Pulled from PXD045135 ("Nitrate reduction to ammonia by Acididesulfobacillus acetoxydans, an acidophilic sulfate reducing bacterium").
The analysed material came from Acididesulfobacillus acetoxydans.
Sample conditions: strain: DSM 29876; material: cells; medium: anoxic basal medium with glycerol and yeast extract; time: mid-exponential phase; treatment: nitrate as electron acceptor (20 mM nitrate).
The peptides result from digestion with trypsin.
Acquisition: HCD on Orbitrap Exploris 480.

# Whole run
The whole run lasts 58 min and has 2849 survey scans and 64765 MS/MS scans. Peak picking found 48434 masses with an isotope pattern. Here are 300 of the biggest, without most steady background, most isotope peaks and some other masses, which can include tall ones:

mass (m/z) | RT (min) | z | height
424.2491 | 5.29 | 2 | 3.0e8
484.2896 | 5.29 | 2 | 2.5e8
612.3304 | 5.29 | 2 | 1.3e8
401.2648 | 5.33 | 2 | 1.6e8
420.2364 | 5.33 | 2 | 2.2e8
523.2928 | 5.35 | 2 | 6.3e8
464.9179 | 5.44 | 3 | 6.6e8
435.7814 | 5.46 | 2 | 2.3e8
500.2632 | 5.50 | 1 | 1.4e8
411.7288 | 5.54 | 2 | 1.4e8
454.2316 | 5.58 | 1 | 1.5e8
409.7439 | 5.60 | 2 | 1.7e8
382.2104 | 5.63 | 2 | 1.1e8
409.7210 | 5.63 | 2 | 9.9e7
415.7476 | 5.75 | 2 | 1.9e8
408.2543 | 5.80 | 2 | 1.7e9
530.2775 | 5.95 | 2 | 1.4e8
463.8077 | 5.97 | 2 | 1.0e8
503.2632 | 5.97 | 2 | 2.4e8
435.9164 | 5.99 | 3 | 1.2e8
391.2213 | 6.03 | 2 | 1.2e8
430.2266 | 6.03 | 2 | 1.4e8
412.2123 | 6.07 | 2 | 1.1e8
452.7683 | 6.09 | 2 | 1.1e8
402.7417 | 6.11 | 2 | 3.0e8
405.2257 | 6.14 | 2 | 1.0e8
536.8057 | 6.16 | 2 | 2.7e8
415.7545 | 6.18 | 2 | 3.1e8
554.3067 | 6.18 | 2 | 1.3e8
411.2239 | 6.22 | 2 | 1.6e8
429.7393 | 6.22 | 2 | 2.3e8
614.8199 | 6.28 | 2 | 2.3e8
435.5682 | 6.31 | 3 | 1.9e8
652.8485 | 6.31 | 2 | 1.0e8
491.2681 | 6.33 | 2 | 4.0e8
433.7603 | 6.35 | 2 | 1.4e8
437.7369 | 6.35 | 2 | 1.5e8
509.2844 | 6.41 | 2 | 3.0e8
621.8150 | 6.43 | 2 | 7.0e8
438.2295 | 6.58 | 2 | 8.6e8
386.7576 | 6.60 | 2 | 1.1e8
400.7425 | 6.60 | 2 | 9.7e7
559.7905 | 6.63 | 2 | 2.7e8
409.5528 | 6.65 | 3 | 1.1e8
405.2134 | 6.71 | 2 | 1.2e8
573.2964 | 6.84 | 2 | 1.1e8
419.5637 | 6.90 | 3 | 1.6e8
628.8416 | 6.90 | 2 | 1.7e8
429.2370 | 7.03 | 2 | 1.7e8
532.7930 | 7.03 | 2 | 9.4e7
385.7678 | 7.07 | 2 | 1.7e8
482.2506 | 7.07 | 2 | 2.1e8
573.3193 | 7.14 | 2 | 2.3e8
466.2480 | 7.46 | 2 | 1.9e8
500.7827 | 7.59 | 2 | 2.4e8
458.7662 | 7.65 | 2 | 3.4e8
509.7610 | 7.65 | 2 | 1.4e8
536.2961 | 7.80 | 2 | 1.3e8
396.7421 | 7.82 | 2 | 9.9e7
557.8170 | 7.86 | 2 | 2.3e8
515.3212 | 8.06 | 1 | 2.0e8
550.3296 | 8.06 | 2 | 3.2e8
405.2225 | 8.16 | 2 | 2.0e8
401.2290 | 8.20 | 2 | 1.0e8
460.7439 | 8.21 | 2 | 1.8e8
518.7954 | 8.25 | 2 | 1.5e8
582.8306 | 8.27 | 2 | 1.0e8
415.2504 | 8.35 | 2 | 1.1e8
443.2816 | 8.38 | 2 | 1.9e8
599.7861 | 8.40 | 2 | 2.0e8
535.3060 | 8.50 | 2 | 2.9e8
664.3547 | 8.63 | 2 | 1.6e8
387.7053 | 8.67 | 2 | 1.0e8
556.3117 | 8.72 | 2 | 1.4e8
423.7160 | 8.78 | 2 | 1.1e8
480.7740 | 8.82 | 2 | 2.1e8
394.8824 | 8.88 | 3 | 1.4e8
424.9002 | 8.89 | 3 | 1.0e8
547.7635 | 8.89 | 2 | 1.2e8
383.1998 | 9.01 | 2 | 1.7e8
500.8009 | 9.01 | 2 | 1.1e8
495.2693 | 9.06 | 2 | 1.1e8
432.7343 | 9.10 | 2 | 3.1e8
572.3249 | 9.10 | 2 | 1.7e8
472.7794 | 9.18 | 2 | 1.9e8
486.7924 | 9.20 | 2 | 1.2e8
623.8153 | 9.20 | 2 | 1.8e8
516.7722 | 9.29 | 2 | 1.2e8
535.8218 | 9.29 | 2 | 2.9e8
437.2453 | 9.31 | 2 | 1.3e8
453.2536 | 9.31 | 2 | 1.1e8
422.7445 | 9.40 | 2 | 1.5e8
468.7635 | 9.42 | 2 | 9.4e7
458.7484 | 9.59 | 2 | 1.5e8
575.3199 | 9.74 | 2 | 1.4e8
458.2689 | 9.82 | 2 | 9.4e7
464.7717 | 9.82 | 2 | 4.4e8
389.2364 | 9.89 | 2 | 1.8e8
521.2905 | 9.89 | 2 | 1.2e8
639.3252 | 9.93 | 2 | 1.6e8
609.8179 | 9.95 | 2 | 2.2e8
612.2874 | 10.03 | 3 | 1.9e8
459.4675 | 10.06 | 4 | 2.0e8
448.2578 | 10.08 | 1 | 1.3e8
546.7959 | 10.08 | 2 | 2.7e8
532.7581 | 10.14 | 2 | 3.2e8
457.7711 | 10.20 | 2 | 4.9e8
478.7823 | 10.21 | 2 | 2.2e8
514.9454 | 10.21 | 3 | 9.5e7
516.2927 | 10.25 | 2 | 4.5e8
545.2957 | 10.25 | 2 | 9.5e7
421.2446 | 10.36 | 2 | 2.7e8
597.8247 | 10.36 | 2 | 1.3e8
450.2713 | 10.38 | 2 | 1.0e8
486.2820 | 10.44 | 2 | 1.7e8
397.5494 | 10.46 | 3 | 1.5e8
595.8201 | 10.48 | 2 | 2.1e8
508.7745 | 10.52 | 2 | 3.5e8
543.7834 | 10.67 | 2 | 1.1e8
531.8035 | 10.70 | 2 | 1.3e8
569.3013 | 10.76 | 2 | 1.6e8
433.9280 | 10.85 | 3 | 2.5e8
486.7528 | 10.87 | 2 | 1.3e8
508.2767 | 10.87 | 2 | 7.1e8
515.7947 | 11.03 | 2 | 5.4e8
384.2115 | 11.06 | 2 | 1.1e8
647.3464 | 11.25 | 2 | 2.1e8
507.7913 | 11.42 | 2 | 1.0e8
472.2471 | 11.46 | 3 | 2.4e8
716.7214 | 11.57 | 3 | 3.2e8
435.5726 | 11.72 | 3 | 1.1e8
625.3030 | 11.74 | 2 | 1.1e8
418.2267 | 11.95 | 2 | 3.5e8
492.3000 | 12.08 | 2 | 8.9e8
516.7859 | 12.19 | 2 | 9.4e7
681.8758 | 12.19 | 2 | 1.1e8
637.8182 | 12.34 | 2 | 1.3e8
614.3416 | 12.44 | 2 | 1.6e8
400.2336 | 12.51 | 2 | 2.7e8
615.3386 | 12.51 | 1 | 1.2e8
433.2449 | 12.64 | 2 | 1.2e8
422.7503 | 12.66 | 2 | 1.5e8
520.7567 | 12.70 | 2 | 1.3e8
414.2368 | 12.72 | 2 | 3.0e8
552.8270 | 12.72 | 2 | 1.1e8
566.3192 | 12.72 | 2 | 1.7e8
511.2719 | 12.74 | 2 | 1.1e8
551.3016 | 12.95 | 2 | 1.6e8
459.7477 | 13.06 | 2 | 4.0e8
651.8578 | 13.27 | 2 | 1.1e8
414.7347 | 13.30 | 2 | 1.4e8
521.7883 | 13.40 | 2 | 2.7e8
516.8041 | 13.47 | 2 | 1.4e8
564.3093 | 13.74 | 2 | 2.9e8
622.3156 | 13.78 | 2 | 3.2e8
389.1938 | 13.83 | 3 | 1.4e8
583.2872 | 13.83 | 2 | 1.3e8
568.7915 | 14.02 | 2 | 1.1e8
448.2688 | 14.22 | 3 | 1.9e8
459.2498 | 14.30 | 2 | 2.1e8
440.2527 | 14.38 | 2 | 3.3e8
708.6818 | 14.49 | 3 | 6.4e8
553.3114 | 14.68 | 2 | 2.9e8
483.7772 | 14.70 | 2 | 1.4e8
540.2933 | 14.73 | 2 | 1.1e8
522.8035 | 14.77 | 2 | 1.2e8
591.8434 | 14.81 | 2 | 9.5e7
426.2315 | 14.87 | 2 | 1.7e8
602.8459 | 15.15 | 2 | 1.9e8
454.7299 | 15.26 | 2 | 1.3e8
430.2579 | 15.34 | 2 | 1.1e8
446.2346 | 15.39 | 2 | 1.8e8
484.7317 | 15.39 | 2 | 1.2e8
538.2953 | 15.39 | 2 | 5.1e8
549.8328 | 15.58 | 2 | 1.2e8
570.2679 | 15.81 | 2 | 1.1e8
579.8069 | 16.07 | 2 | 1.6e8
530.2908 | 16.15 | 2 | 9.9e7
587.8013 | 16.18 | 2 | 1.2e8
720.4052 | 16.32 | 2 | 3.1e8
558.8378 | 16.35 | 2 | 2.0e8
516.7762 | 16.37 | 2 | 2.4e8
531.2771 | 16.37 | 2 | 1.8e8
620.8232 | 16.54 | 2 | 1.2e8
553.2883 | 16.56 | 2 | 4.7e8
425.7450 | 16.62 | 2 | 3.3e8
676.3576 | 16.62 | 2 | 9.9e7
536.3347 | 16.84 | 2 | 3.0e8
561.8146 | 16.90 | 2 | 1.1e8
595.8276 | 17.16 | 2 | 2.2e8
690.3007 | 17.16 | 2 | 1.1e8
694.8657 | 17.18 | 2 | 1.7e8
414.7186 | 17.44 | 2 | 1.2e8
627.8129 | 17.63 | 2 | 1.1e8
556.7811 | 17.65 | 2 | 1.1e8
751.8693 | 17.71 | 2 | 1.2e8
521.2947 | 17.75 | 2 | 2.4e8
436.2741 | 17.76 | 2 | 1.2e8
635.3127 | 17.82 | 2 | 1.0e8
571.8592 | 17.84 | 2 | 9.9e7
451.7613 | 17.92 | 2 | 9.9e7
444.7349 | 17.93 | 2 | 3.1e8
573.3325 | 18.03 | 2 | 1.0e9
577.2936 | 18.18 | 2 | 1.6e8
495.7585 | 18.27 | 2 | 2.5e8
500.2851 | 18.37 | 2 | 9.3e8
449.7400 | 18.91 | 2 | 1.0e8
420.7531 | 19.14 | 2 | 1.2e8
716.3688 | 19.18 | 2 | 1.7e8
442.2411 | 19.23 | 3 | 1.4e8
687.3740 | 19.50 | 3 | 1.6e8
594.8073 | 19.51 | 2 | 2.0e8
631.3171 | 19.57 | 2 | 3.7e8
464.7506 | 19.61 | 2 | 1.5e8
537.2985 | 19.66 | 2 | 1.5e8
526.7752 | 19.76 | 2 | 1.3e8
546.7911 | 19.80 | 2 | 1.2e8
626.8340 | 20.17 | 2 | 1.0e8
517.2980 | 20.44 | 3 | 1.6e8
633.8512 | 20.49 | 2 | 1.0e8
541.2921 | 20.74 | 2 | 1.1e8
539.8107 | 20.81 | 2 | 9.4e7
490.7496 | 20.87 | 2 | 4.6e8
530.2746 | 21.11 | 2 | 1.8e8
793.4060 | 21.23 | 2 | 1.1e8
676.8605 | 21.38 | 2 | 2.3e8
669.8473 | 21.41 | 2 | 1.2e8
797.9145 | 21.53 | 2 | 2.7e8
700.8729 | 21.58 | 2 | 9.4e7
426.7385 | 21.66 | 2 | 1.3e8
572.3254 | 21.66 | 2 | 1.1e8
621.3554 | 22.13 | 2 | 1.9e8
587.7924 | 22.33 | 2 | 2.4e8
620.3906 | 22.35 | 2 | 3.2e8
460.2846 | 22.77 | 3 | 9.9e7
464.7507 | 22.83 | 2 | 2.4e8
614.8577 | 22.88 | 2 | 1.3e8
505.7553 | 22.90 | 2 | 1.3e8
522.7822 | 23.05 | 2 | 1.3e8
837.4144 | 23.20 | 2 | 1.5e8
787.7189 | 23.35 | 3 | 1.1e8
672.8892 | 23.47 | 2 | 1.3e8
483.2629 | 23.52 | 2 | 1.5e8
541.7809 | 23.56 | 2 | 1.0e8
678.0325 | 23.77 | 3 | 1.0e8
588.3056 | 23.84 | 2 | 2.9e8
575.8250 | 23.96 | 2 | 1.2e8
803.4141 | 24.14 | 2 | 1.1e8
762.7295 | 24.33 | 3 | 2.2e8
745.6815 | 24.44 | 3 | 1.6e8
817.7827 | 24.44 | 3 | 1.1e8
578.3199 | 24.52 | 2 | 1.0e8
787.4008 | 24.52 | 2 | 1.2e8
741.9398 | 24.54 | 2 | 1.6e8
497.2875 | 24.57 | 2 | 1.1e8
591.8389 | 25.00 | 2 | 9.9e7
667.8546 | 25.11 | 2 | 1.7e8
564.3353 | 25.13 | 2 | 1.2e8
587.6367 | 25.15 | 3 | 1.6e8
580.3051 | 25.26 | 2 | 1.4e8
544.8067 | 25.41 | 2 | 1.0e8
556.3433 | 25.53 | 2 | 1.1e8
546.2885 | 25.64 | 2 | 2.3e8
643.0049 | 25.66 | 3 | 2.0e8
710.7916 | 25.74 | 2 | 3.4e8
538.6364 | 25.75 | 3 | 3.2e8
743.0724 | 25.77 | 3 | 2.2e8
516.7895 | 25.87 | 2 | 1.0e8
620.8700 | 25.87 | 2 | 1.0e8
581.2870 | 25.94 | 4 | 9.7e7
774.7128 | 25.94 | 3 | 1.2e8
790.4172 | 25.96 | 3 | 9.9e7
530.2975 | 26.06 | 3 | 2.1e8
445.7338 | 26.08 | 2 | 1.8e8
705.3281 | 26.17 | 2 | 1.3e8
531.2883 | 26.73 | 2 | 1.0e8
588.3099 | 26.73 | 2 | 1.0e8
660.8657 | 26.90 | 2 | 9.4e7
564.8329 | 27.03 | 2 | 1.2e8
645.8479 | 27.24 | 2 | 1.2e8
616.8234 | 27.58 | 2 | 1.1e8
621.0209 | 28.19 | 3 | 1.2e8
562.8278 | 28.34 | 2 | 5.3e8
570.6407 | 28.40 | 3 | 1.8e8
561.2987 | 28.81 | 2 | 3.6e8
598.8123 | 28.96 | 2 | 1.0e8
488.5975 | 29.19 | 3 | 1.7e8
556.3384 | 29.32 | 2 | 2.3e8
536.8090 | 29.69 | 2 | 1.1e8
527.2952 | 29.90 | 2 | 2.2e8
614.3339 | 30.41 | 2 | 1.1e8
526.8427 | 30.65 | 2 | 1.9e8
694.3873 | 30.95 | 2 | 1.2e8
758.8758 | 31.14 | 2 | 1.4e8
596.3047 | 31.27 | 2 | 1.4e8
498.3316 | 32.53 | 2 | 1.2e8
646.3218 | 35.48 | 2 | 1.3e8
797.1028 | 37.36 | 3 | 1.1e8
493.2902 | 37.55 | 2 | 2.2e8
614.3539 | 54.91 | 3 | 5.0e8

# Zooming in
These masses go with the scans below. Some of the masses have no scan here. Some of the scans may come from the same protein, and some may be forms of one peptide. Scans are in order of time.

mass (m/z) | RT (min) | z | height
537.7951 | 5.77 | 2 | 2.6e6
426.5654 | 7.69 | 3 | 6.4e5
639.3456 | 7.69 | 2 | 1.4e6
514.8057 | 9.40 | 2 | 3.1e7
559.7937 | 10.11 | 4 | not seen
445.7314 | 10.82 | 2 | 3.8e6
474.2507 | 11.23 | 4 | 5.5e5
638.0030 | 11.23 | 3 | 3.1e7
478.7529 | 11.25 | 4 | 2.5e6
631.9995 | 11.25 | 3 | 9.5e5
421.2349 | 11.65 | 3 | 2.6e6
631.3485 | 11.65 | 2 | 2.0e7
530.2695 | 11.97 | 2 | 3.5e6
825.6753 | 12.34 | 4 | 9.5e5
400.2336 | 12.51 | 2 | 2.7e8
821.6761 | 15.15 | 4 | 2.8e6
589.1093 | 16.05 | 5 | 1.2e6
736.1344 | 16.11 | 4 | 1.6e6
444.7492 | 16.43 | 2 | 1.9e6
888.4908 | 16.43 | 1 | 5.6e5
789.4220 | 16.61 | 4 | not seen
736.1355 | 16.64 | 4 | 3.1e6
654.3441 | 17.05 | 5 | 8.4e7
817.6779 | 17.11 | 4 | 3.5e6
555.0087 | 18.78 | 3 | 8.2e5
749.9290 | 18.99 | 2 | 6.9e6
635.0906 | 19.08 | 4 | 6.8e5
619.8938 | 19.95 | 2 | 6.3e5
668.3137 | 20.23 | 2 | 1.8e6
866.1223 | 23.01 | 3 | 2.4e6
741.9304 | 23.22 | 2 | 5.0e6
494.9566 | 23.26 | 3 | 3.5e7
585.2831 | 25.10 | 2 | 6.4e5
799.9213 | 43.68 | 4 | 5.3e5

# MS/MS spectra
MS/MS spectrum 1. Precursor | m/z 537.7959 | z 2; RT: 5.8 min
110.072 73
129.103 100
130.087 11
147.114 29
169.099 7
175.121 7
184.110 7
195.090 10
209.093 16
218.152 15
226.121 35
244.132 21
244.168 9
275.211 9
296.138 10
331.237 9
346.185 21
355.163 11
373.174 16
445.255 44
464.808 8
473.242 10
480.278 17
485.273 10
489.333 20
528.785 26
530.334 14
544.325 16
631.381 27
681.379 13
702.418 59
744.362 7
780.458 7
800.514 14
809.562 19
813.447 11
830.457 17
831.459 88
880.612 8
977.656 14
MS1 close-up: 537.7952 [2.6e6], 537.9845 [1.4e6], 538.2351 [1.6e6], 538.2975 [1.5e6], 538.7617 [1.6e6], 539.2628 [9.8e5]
Suggested sequence: DKEATAQLAK [99%]
Matched peaks:
y1-18 129.10
y8 831.46
y7 702.42
b2-18 226.12
y1 147.11
y6 631.38
p-18^2 528.79
b2 244.13
y9^2 480.28
b3 373.17
y2 218.15
y5 530.33
y1-17 130.09
b3-18 355.16
y8-18 813.45
y3 331.24
b7 744.36

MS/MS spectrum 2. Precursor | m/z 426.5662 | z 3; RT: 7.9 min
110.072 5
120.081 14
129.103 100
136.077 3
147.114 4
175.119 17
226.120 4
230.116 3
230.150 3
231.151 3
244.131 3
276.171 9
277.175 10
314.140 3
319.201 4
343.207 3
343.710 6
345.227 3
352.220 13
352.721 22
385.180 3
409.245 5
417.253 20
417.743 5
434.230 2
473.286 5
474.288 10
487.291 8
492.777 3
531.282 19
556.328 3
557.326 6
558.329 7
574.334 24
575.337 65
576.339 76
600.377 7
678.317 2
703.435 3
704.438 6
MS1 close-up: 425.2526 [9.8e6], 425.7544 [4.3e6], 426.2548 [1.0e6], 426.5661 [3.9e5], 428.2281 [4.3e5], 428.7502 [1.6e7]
Suggested sequence: TKSGIIM[Oxidation]PDTAK [90%]
Matched peaks:
y1-18 129.10
y5 531.28
b5 487.29
b6 600.38
y1 147.11
y3 319.20
b2 230.15
y4 434.23
y6 678.32

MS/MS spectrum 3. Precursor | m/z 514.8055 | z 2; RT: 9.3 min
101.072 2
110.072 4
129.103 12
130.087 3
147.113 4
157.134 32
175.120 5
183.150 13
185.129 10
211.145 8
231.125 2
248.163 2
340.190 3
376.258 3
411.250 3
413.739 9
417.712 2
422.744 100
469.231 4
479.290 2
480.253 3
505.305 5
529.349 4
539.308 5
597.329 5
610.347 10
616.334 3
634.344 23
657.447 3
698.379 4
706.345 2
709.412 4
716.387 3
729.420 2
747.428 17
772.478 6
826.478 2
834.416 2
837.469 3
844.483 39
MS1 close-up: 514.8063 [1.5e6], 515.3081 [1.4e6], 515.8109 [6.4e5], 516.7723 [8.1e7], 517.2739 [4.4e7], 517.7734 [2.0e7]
Suggested sequence: ALPLEEKTK [99%]
Matched peaks:
y7^2 422.74
y7 844.48
a2 157.13
y5 634.34
y6 747.43
internal LP-28 183.15
y1-18 129.10
b2 185.13
y7-18^2 413.74
internal LP 211.15
y4 505.31
internal PLEEK 597.33
y1 147.11
internal PLEEKT 698.38
internal PLEE 469.23
y3 376.26
y5-18 616.33
internal PLE 340.19
y1-17 130.09
y7-18 826.48
y8^2 479.29
y6-18 729.42
y2 248.16
Likely co-fragmented peptide: KHVDPEQVAQHVR/3 at m/z 514.94, with y1 175.12, y3 411.25, y4 539.31, y5 610.35, y6 709.41, b7 834.42, y7 837.47

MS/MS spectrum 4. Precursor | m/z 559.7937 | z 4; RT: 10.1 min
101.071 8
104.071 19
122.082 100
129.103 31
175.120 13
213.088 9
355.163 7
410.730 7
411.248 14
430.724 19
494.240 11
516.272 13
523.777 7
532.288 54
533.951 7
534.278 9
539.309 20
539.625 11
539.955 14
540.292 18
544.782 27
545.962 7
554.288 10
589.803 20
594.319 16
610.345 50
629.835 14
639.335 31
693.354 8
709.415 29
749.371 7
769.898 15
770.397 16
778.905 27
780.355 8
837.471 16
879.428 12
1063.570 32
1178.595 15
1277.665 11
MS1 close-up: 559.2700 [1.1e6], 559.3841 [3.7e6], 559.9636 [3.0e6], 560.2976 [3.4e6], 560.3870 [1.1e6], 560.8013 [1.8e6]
Suggested sequence: [Glu->pyro-Glu]-EKPQEGEVVAVGPGKMEKGER [30%]; alternatively something unlisted [70%]
Matched peaks:
y10^2 544.78
y7-17^2 430.72
y11^2 594.32
y12^2 629.84
y1 175.12
y9^2 516.27
b8 879.43
b7 780.36
immonium Q 101.07
y6 749.37

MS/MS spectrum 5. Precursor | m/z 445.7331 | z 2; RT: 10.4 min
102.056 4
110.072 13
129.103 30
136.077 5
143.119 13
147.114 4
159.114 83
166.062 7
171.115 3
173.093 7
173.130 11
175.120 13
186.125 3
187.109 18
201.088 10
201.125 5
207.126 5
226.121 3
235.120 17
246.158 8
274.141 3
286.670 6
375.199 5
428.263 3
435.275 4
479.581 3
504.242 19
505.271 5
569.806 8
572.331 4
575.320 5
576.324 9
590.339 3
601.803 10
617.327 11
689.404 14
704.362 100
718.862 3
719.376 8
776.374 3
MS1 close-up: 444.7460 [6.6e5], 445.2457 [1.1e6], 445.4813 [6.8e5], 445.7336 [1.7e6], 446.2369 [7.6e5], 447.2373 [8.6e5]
Suggested sequence: SVSLEEAR [99%]
Matched peaks:
y6 704.36
a2 159.11
y4 504.24
b2 187.11
y1 175.12
y5 617.33
internal SL-28 173.13
internal EA 201.09
y2 246.16
internal EA-28 173.09
y3 375.20
internal SL 201.13
immonium E 102.06
b3 274.14

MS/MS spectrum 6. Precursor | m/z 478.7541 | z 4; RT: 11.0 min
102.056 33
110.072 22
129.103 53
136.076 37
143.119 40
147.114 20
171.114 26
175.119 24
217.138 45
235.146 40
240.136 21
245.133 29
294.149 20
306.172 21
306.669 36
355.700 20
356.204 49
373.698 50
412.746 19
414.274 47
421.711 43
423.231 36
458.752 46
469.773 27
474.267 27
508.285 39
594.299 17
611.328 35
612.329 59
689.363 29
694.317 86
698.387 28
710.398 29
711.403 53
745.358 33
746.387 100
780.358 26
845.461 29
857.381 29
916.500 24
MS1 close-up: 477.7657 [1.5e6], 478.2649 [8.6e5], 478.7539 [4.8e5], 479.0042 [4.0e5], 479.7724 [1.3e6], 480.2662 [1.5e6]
Suggested sequence: EKPQEGEVVAVGPGKMEK [90%]
Matched peaks:
y7 746.39
y1-18 129.10
y7^2 373.70
y9^2 458.75
y10^2 508.29
y8^2 423.23
a1 102.06
y8 845.46
y6 689.36
b7-18 780.36
y9 916.50
y9^3 306.17
b2-18 240.14
y1 147.11
b5-18 594.30

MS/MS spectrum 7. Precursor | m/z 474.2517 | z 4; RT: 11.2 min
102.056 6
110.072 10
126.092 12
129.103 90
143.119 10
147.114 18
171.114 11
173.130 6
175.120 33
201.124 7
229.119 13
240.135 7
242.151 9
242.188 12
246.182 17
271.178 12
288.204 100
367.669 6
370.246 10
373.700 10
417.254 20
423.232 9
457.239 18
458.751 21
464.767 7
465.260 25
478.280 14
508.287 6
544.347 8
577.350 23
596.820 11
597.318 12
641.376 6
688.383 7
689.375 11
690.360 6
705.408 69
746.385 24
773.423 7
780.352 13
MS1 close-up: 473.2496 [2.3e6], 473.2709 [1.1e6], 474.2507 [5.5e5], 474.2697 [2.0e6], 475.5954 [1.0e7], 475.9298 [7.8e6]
Suggested sequence: [Glu->pyro-Glu]-EKPQEGEVVAVGPGKMEK [35%]; alternatively something unlisted [65%]
Matched peaks:
y1-18 129.10
y7 746.39
y9^2 458.75
y1 147.11
b7 780.35
y6 689.38
y7^2 373.70
y8^2 423.23
b2 240.14
immonium E 102.06
y10^2 508.29

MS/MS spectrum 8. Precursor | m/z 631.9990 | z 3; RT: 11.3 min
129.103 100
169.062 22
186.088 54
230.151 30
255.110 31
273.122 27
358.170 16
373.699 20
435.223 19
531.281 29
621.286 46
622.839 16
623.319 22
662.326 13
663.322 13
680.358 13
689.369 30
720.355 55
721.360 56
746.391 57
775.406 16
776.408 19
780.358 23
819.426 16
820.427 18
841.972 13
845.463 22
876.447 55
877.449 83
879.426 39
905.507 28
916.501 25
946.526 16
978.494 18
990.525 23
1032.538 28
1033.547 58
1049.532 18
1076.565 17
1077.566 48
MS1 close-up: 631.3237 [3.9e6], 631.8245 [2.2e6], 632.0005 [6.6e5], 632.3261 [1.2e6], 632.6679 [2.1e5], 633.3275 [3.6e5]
Suggested sequence: [Glu->pyro-Glu]-EKPQEGEVVAVGPGKMEK [25%]; alternatively something unlisted [75%]
Matched peaks:
y1-18 129.10
y7 746.39
b8 879.43
y6 689.37
y9 916.50
b7 780.36
y8 845.46
y7^2 373.70
b9 978.49
b10 1049.53
y16-17^2 819.43
b14^2 680.36

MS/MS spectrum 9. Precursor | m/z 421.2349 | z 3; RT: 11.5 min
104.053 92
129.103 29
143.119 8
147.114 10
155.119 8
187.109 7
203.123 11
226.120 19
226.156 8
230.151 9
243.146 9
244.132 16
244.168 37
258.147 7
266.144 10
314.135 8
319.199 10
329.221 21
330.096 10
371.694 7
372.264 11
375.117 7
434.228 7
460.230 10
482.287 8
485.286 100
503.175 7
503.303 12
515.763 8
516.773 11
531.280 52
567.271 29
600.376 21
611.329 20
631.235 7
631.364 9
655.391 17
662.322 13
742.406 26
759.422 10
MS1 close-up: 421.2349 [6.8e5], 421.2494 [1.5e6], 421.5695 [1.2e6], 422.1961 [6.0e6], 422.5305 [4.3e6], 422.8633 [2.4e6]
Compared with scan 2, the neutral mass is about 15.99 Da lighter. Recurring here: scan 2's b2, b6, y1, y3, y4 and y5. Shifted by that mass: scan 2's y6 to 662.32.
Suggested sequence: TKSGIIMPDTAK [99%]
Matched peaks:
immonium M 104.05
y5 531.28
y1-18 129.10
b6 600.38
y6 662.32
y10^2 516.77
y5^2 266.14
y1 147.11
y3 319.20
b2 230.15
internal PDT 314.14
internal SGI 258.15
y4 434.23

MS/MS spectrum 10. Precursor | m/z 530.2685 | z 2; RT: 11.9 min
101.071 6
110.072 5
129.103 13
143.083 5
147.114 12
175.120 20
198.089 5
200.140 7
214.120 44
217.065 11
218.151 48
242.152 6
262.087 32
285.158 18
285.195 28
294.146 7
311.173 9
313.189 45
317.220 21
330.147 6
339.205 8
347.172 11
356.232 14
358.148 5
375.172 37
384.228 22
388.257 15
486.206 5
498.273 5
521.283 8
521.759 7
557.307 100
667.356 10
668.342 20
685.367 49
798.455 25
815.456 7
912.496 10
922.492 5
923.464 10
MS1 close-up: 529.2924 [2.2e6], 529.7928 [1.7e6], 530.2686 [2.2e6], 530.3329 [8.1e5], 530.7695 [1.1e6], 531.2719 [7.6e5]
Suggested sequence: M[Oxidation]NIQPLGDR [99%]
Matched peaks:
y5 557.31
y6 685.37
b3 375.17
b2 262.09
y7 798.46
y6-17 668.34
y1 175.12
y3 347.17
y6-18 667.36
y8 912.50
b3-64 311.17
internal IQP 339.21
p-17^2 521.76
internal IQ 242.15
immonium Q 101.07
b2-64 198.09
p-64^2 498.27
b3-17 358.15
b4-17 486.21

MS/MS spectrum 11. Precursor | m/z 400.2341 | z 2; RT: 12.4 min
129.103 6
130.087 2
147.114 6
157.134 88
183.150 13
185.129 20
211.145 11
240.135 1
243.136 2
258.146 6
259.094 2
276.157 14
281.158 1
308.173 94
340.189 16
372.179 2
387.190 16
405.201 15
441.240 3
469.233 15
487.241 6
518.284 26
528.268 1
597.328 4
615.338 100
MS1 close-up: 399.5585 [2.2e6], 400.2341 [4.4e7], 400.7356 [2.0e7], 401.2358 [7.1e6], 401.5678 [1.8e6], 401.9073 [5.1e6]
Compared with scan 3, this peptide measures about 229.14 Da lighter. Recurring here: scan 3's b2 and y1. Moved by the same mass, divided by the ion's charge: scan 3's y4 to 276.16 (y2 here), y5 to 405.20 (y3 here), y6 to 518.28 (y4 here), y7 to 615.34 (y5 here), y7^2 to 308.17 (y5^2 here).
Suggested sequence: ALPLEEK [99%]
Matched peaks:
y5 615.34
y5^2 308.17
a2 157.13
y4 518.28
b2 185.13
y3-18 387.19
internal PLE 340.19
internal PLEE 469.23
y3 405.20
y2 276.16
internal LP-28 183.15
internal LP 211.15
y2-18 258.15
y1-18 129.10
y1 147.11
y5-18 597.33
internal EE 259.09
y1-17 130.09
internal LE 243.14
internal LEE 372.18

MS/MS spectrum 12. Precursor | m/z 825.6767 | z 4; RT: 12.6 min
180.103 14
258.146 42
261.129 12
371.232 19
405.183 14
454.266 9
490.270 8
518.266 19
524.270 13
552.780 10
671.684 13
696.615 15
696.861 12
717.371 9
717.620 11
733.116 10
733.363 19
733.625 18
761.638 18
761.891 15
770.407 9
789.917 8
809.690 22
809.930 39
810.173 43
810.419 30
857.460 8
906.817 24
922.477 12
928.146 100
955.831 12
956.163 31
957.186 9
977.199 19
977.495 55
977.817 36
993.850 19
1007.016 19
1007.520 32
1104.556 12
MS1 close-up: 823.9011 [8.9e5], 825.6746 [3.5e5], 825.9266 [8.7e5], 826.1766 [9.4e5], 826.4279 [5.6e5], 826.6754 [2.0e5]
Suggested sequence: SGIIM[Oxidation]PDTAKEKPQEGEVVAVGPGKM[Oxidation]EKGER [60%]; alternatively something unlisted [40%]
Matched peaks:
y26^3 928.15
b3 258.15
y19^2 isotope 1007.52
b5 518.27
y19^2 1007.02
b4 371.23
internal KM[Oxidation]E 405.18
y9^2 524.27
y19^3 671.68
y10 1104.56
y10^2 552.78
b5-64 454.27
a5 490.27
y24^3 857.46

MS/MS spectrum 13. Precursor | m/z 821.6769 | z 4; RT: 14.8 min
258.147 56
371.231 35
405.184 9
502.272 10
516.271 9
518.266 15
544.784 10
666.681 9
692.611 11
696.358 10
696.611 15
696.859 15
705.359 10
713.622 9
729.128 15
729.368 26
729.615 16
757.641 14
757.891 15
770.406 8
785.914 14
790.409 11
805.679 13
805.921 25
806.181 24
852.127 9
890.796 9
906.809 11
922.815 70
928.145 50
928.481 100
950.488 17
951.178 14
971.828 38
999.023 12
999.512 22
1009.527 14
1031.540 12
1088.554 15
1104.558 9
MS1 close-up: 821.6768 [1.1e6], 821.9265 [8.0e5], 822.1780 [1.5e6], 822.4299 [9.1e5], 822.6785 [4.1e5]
Suggested sequence: SGIIM[Oxidation]PDTAKEKPQEGEVVAVGPGKMEKGER [90%]
Matched peaks:
y26^3 922.82
b3 258.15
y27^3 971.83
b4 371.23
y18^2 950.49
y10 1088.55
b5 518.27
y28^3 1009.53
p-64^4 805.68
y9 1031.54
y19^2 999.02
y10^2 544.78
y24^3 852.13
y9^2 516.27

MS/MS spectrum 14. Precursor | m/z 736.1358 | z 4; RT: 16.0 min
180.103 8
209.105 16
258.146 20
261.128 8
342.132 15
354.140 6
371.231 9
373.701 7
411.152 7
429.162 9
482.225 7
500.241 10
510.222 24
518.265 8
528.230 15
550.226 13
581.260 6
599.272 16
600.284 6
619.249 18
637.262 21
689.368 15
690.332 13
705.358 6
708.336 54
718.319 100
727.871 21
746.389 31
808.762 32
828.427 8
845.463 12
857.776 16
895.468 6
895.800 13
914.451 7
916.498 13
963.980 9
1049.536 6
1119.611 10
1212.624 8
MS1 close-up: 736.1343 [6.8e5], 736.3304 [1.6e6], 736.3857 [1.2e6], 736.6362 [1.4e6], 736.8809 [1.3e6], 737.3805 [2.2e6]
Relative to scan 13, this peptide measures about 342.16 Da lighter. The peaks in common include that scan's b3, b4 and b5. Shifted by that mass, divided by the ion's charge: that scan's y9 to 689.37 (y6 here), y10 to 746.39 (y7 here), y10^2 to 373.70 (y7^2 here), y26^3 to 808.76 (y23^3 here), y27^3 to 857.78 (y24^3 here).
Suggested sequence: SGIIM[Oxidation]PDTAKEKPQEGEVVAVGPGKMEK [90%]
Matched peaks:
y23^3 808.76
y7 746.39
b3 258.15
y24^3 857.78
y6 689.37
y25^3 isotope 895.80
y9 916.50
y8 845.46
b18^2 963.98
b4 371.23
b5 518.27
y8-17 828.43
y23^2 1212.62
y7^2 373.70
b17^2 914.45
y25^3 895.47

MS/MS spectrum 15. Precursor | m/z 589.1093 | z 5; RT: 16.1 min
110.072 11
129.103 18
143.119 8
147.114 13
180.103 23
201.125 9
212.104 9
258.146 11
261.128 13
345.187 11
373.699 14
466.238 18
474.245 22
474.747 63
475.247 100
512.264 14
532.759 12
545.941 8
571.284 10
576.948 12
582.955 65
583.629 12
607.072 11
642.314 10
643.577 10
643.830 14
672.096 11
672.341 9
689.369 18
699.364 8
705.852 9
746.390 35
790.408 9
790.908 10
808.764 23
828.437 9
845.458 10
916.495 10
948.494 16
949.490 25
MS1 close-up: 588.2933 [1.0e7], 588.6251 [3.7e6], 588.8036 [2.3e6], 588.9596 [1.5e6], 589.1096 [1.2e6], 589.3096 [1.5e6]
Same neutral mass as scan 14, at another charge and at about the same time. Shared peaks include that scan's b3, y6, y7, y7^2, y8, y9 and y23^3.
Suggested sequence: SGIIM[Oxidation]PDTAKEKPQEGEVVAVGPGKMEK [90%]
Matched peaks:
y7 746.39
y23^3 808.76
y1-18 129.10
y6 689.37
y7^2 373.70
y1 147.11
b3 258.15
y6^2 345.19
y9 916.50
y8 845.46
b11-18^2 571.28
internal PDTAKE 642.31
y8-17 828.44
y6-17 672.34
internal GPG 212.10

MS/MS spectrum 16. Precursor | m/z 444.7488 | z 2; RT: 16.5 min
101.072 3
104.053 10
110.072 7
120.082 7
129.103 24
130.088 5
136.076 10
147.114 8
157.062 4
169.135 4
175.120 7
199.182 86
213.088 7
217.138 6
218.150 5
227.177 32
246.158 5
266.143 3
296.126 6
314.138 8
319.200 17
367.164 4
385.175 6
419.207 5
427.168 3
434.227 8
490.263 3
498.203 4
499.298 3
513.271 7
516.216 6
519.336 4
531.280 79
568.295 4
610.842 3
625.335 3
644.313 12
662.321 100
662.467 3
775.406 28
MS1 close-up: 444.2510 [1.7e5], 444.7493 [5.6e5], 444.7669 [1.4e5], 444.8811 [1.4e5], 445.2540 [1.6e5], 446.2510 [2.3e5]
Compared with scan 9, this peptide measures about 373.20 Da lighter. The peaks in common include that scan's y1, y3, y4, y5, y5^2 and y6. Shifted by that mass: scan 9's b6 to 227.18 (b2 here).
Suggested sequence: IIMPDTAK [99%]
Matched peaks:
y6 662.32
a2 199.18
y5 531.28
b2 227.18
y7 775.41
y1-18 129.10
y3 319.20
y6-18 644.31
immonium M 104.05
y1 147.11
y4 434.23
internal PDT 314.14
internal PD 213.09
y5-18 513.27
internal PDTA 385.18
internal PDT-18 296.13
y1-17 130.09
y2 218.15
y5^2 266.14

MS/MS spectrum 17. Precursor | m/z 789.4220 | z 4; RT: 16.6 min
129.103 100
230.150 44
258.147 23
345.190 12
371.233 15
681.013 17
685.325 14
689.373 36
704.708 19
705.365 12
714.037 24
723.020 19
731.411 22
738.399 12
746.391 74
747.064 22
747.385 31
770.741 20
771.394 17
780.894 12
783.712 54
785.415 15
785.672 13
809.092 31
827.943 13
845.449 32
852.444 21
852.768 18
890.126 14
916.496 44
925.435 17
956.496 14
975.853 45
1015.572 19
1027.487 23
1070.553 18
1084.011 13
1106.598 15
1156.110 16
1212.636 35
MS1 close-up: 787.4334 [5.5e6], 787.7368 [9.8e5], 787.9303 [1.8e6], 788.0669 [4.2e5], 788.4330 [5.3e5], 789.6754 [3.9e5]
Relative to scan 6, this peptide measures about 1242.67 Da heavier. The peaks in common include that scan's y6, y7, y8 and y9.
Suggested sequence: TKSGIIMPDTAKEKPQEGEVVAVGPGKMEK [90%]
Matched peaks:
y1-18 129.10
y7 746.39
y28^3 975.85
b2 230.15
y9 916.50
y6 689.37
y23^2 1212.64
y8 845.45
b20^3 714.04
y2-18 258.15
b21^3 747.06
b7 731.41
y24^3 852.44
b22^3 770.74
y10 1015.57
b20^2 1070.55
b19^3 681.01
y21^2 1106.60
internal SGII 371.23
y25^3 890.13
b18^2 956.50
y16^2 827.94
y6^2 345.19

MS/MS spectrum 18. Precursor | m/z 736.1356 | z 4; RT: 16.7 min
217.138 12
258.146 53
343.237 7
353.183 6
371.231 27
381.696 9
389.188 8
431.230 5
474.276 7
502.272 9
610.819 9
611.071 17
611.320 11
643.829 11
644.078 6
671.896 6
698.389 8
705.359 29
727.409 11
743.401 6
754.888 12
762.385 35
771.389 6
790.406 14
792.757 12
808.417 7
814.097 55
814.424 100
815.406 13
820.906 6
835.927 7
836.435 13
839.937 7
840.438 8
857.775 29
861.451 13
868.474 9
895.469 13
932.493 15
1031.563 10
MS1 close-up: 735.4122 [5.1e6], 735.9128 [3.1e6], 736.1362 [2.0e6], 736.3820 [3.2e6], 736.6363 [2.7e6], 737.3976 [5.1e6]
The same precursor as scan 14. A modification may sit on another residue here, which would move the fragments between the two sites. Recurring here: that scan's b3, b4, y24^3 and y25^3.
Suggested sequence: SGIIMPDTAKEKPQEGEVVAVGPGKM[Oxidation]EK [90%]
Matched peaks:
y23^3 isotope 814.42
y23^3 814.10
b3 258.15
y7 762.39
y24^3 857.78
y6 705.36
b4 371.23
y9 932.49
y25^3 895.47
b8 815.41
y8 861.45
y16^2 isotope 836.44
y10 1031.56
y7^2 381.70
b5 502.27
y7-64 698.39
b25^3 840.44
y16^2 835.93
a4 343.24
a5 474.28
y6^2 353.18
y21^3 743.40
y8^2 431.23

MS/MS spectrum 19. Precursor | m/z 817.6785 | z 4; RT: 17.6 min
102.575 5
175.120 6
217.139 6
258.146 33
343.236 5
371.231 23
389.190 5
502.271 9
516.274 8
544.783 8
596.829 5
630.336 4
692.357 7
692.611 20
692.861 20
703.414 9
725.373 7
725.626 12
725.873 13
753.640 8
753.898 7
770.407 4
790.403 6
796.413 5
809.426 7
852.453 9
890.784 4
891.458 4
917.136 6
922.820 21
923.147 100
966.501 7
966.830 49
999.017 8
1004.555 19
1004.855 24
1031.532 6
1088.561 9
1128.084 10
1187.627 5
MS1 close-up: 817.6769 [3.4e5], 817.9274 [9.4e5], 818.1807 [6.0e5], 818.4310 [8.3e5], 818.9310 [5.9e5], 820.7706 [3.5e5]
Compared with scan 13, this peptide measures about 15.99 Da lighter. The peaks in common include scan 13's b3, b4, y9, y9^2, y10, y10^2, y19^2 and y26^3. Moved by the same mass, divided by the ion's charge: scan 13's b5 to 502.27, y27^3 to 966.50.
Suggested sequence: SGIIMPDTAKEKPQEGEVVAVGPGKMEKGER [90%]
Matched peaks:
b3 258.15
b4 371.23
y26^3 922.82
y10 1088.56
b5 502.27
y9^2 516.27
y19^2 999.02
y10^2 544.78
y27^3 966.50
y1 175.12
y9 1031.53
y11 1187.63
a4 343.24
internal KME 389.19

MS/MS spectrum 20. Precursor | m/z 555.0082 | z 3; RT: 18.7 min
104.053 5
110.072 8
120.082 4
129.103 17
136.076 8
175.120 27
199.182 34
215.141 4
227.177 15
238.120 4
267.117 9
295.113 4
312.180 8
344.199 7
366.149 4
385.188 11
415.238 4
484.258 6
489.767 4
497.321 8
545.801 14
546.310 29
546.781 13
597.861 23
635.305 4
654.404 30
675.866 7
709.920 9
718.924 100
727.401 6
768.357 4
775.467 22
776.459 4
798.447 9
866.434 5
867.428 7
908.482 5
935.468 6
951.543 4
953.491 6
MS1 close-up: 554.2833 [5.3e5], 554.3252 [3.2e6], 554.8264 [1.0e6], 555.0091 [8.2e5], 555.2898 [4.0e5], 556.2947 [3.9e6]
Suggested sequence: LLELSNPNRPLLKR [90%]
Matched peaks:
y12^2 718.92
a2 199.18
y11^2 654.40
y1 175.12
y10^2 597.86
y13^2 775.47
b2 227.18
y12-18^2 709.92
y8^2 497.32

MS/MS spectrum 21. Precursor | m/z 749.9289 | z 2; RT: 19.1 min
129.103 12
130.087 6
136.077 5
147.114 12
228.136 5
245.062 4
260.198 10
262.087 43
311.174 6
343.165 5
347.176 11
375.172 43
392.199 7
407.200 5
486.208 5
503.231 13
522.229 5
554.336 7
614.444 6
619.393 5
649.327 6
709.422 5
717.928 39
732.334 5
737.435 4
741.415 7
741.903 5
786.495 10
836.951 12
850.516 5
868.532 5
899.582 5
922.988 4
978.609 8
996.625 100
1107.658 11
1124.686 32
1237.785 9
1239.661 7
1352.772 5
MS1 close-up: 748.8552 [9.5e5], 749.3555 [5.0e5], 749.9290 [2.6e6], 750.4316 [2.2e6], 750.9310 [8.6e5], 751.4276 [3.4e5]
Against scan 10, the neutral mass is about 439.32 Da heavier. The peaks in common include that scan's b2 and b3. Moved by the same mass: scan 10's y1 to 614.44 (y5 here), y3 to 786.50 (y7 here), y5 to 996.63 (y9 here), y6 to 1124.69 (y10 here).
Suggested sequence: M[Oxidation]NIQPLGDRVVIK [99%]
Matched peaks:
y9 996.63
b3 375.17
b2 262.09
p-64^2 717.93
y10 1124.69
b4 503.23
y1 147.11
y1-18 129.10
y10-17 1107.66
a3 347.18
y2 260.20
y7 786.50
y9-18 978.61
b11 1239.66
p-17^2 741.42
y10-17^2 554.34
b3-64 311.17
y1-17 130.09
y5 614.44
internal NI 228.14
y11^2 619.39
b4-17 486.21
y8 899.58
b2-17 245.06

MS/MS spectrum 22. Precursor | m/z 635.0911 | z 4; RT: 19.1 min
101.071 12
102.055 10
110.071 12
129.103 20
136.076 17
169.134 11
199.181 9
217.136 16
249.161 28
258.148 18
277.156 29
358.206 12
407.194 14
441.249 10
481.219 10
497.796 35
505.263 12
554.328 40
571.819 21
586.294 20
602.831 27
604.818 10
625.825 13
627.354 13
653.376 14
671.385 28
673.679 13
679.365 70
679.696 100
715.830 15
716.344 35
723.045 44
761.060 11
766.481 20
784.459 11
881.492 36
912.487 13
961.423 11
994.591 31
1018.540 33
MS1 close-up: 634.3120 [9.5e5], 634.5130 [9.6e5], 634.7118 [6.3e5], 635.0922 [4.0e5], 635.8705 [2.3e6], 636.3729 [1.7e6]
Compared with scan 19, this peptide measures about 730.35 Da lighter. The peaks in common include that scan's b3. Shifted by that mass, divided by the ion's charge: that scan's y10 to 358.21 (y4 here), y26^3 to 679.37 (y20^3 here), y27^3 to 723.05 (y21^3 here).
Suggested sequence: SGIIMPDTAKEKPQEGEVVAVGPGK [60%]; alternatively something unlisted [40%]
Matched peaks:
y20^3 isotope 679.70
y20^3 679.37
y21^3 723.05
y20^2 1018.54
y1-18 129.10
b3 258.15
y18^2 912.49
immonium Q 101.07
y4 358.21
immonium E 102.06

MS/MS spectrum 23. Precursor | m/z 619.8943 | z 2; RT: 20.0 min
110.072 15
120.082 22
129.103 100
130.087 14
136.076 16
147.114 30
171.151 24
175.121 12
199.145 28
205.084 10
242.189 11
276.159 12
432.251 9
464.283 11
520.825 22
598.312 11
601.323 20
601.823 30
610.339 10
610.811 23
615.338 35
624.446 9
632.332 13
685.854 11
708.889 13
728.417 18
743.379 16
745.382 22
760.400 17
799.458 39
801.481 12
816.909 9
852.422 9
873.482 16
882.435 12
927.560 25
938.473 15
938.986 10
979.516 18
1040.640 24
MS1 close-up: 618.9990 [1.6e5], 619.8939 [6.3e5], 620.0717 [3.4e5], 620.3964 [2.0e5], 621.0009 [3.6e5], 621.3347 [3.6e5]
Against scan 11, the neutral mass is about 439.32 Da heavier. The peaks in common include that scan's y1, y2 and y5. Moved by the same mass: scan 11's b2 to 624.45 (b6 here).
Suggested sequence: VVIKALPLEEK [99%]
Matched peaks:
y1-18 129.10
y7 799.46
y5 615.34
y1 147.11
b2 199.15
y8 927.56
y9 1040.64
a2 171.15
y9^2 520.83
y6 728.42
y1-17 130.09
y2 276.16
y8^2 464.28
y5-17 598.31
b6 624.45

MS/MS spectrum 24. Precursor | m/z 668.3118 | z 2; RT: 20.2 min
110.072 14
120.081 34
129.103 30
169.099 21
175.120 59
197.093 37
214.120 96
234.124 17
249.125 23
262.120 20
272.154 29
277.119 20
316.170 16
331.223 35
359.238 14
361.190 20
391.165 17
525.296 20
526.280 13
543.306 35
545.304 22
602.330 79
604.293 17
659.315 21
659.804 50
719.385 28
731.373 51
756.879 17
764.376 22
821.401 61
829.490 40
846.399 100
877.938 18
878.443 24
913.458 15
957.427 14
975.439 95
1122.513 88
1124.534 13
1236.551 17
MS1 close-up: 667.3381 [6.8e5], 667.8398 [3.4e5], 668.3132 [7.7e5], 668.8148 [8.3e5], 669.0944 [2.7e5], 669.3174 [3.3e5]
Suggested sequence: VNFEDEGGEALR [90%]
Matched peaks:
y8 846.40
b2 214.12
y9 975.44
y10 1122.51
y6 602.33
y1 175.12
y7 731.37
p-17^2 659.80
b2-17 197.09
immonium F 120.08
internal FE-28 249.13
y5 545.30
p-18^2 659.32
b3 361.19
internal FE 277.12
internal NF 262.12
internal NF-28 234.12
y11 1236.55
internal NFE 391.17
y3 359.24
y9-18 957.43

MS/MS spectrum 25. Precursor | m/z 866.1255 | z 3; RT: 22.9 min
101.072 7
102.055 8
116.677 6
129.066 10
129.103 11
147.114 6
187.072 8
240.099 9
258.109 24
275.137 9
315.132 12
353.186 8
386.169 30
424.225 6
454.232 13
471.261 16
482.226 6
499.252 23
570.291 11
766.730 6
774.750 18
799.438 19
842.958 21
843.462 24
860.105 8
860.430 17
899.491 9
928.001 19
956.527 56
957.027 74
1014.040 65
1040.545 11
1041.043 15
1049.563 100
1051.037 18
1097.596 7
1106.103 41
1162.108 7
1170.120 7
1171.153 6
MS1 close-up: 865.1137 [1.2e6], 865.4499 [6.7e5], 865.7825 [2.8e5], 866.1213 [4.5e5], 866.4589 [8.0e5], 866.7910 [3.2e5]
Suggested sequence: AGEQLADGGLSPMVGRDEKGPTAVLK [90%]
Matched peaks:
y21^2 1049.56
y19^2 isotope 957.03
y20^2 1014.04
y19^2 956.53
y22^2 1106.10
b4 386.17
y16^2 isotope 843.46
b3 258.11
b5 499.25
y16^2 842.96
y18^2 928.00
y15^2 799.44
p-17^3 860.43
a5 471.26
y21-17^2 1041.04
internal GEQ 315.13
y1-18 129.10
b6 570.29
y10-17 1040.55
b2 129.07
y17^2 899.49
b3-18 240.10
internal GE 187.07
immonium E 102.06
p-18^3 860.11
y22-17^2 1097.60
a2 101.07
y23^2 1170.12
y1 147.11
b5-17 482.23

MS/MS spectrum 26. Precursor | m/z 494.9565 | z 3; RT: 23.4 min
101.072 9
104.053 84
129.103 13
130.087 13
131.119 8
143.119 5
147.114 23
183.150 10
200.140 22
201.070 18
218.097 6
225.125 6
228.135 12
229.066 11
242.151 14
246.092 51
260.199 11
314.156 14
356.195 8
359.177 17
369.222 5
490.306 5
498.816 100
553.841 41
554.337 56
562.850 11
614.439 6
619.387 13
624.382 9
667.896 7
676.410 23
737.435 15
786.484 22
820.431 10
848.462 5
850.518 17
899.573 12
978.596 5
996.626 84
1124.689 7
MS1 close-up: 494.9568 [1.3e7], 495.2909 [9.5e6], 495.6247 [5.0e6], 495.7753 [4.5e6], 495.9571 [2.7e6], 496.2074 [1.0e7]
Against scan 21, this peptide measures about 16.00 Da lighter. Shared peaks include scan 21's y1, y2, y5, y7, y8, y9, y10 and y11^2. Moved by the same mass: that scan's b2 to 246.09, b3 to 359.18.
Suggested sequence: MNIQPLGDRVVIK [99%]
Matched peaks:
y9^2 498.82
immonium M 104.05
y9 996.63
y10-17^2 554.34
b2 246.09
y10-18^2 553.84
y1 147.11
y12^2 676.41
y7 786.48
internal NI-28 200.14
b3 359.18
internal IQ 242.15
y11^2 619.39
y1-18 129.10
y1-17 130.09
internal NI 228.14
y8 899.57
y10^2 562.85
y2 260.20
b2-17 229.07
immonium Q 101.07
internal NIQ 356.20
y10 1124.69
y12-17^2 667.90
y5 614.44
a2 218.10
y9-17^2 490.31

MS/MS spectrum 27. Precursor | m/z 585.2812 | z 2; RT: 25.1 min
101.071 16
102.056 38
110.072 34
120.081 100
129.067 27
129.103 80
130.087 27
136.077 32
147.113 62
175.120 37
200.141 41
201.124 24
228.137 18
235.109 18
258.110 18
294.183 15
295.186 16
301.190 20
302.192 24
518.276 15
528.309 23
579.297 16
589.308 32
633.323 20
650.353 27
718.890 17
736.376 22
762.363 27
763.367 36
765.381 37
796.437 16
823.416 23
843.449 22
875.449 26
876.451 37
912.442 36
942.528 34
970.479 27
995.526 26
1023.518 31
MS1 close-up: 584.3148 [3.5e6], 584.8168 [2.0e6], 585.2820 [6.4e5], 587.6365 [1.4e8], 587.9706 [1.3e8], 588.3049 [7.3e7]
Suggested sequence: AGEFDDFAAVK [99%]
Matched peaks:
immonium F 120.08
y1-18 129.10
y1 147.11
immonium E 102.06
y7 765.38
y8 912.44
y1-17 130.09
b2 129.07
y6 650.35
y6-17 633.32
b3 258.11
a2 101.07

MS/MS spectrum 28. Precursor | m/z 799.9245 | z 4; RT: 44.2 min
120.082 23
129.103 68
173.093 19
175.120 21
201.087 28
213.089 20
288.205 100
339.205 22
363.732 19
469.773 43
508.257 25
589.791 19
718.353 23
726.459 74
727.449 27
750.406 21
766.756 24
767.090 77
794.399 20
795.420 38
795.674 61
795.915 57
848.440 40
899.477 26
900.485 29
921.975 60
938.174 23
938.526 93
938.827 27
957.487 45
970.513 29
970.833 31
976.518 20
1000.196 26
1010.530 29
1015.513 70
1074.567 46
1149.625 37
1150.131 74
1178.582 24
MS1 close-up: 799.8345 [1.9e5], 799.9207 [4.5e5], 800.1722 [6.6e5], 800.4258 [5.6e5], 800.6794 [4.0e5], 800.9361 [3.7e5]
Suggested sequence: none found

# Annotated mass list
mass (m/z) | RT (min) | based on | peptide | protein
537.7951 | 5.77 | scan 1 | DKEATAQLAK | HD/PDEase domain protein (A0A8S0VYY6)
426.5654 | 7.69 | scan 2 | TKSGIIM[Oxidation]PDTAK | groES
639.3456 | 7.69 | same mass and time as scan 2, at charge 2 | TKSGIIM[Oxidation]PDTAK | groES
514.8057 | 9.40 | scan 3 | ALPLEEKTK | groES
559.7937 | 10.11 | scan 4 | [Glu->pyro-Glu]-EKPQEGEVVAVGPGKMEKGER (only a guess) | groES, if the peptide is right
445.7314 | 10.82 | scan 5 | SVSLEEAR | Formate C-acetyltransferase (A0A8S0W6S0)
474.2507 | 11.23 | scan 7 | [Glu->pyro-Glu]-EKPQEGEVVAVGPGKMEK (only a guess) | groES, if the peptide is right
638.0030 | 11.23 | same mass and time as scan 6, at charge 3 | EKPQEGEVVAVGPGKMEK | groES
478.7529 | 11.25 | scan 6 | EKPQEGEVVAVGPGKMEK | groES
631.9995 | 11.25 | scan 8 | [Glu->pyro-Glu]-EKPQEGEVVAVGPGKMEK (only a guess) | groES, if the peptide is right
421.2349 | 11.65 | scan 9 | TKSGIIMPDTAK | groES
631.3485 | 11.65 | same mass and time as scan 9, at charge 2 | TKSGIIMPDTAK | groES
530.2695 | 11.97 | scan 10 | M[Oxidation]NIQPLGDR | groES
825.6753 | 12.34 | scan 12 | SGIIM[Oxidation]PDTAKEKPQEGEVVAVGPGKM[Oxidation]EKGER (uncertain) | groES, if the peptide is right
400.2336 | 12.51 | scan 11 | ALPLEEK | groES
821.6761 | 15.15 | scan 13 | SGIIM[Oxidation]PDTAKEKPQEGEVVAVGPGKMEKGER | groES
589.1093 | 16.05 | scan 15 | SGIIM[Oxidation]PDTAKEKPQEGEVVAVGPGKMEK | groES
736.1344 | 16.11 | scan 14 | SGIIM[Oxidation]PDTAKEKPQEGEVVAVGPGKMEK | groES
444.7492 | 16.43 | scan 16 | IIMPDTAK | groES
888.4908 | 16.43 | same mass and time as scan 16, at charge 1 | IIMPDTAK | groES
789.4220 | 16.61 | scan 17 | TKSGIIMPDTAKEKPQEGEVVAVGPGKMEK | groES
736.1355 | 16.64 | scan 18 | SGIIMPDTAKEKPQEGEVVAVGPGKM[Oxidation]EK | groES
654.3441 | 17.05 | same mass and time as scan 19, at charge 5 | SGIIMPDTAKEKPQEGEVVAVGPGKMEKGER | groES
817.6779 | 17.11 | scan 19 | SGIIMPDTAKEKPQEGEVVAVGPGKMEKGER | groES
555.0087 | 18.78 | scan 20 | LLELSNPNRPLLKR | HD/PDEase domain protein (A0A8S0VYY6)
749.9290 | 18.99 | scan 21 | M[Oxidation]NIQPLGDRVVIK | groES
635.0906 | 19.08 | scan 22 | SGIIMPDTAKEKPQEGEVVAVGPGK (uncertain) | groES, if the peptide is right
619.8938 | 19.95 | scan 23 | VVIKALPLEEK | groES
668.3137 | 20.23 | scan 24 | VNFEDEGGEALR | Formate C-acetyltransferase (A0A8S0W6S0)
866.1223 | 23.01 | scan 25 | AGEQLADGGLSPMVGRDEKGPTAVLK | Formate C-acetyltransferase (A0A8S0W6S0)
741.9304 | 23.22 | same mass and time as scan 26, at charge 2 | MNIQPLGDRVVIK | groES
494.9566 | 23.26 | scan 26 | MNIQPLGDRVVIK | groES
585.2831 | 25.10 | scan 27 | AGEFDDFAAVK | Formate C-acetyltransferase (A0A8S0W6S0)
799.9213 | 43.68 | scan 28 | unassigned | -

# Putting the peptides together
- Scans 1 and 20: 2 peptides of HD/PDEase domain protein (DEACI_1275, A0A8S0VYY6). These scans cover residues 208-217 and 469-482 of its 772 residues.
- Scans 2, 3, 6, 9, 10, 11, 13, 14, 15, 16, 17, 18, 19, 21, 23 and 26: 11 peptides of Co-chaperonin GroES (groES, A0A8S0XB40). These scans cover residues 1-53 of its 94 residues. Scans 4, 7, 8, 12 and 22 may belong here too.
- Scans 5, 24, 25 and 27: 4 peptides of Formate C-acetyltransferase (DEACI_0759, A0A8S0W6S0). These scans cover residues 406-413, 452-462, 558-569 and 638-663 of its 765 residues.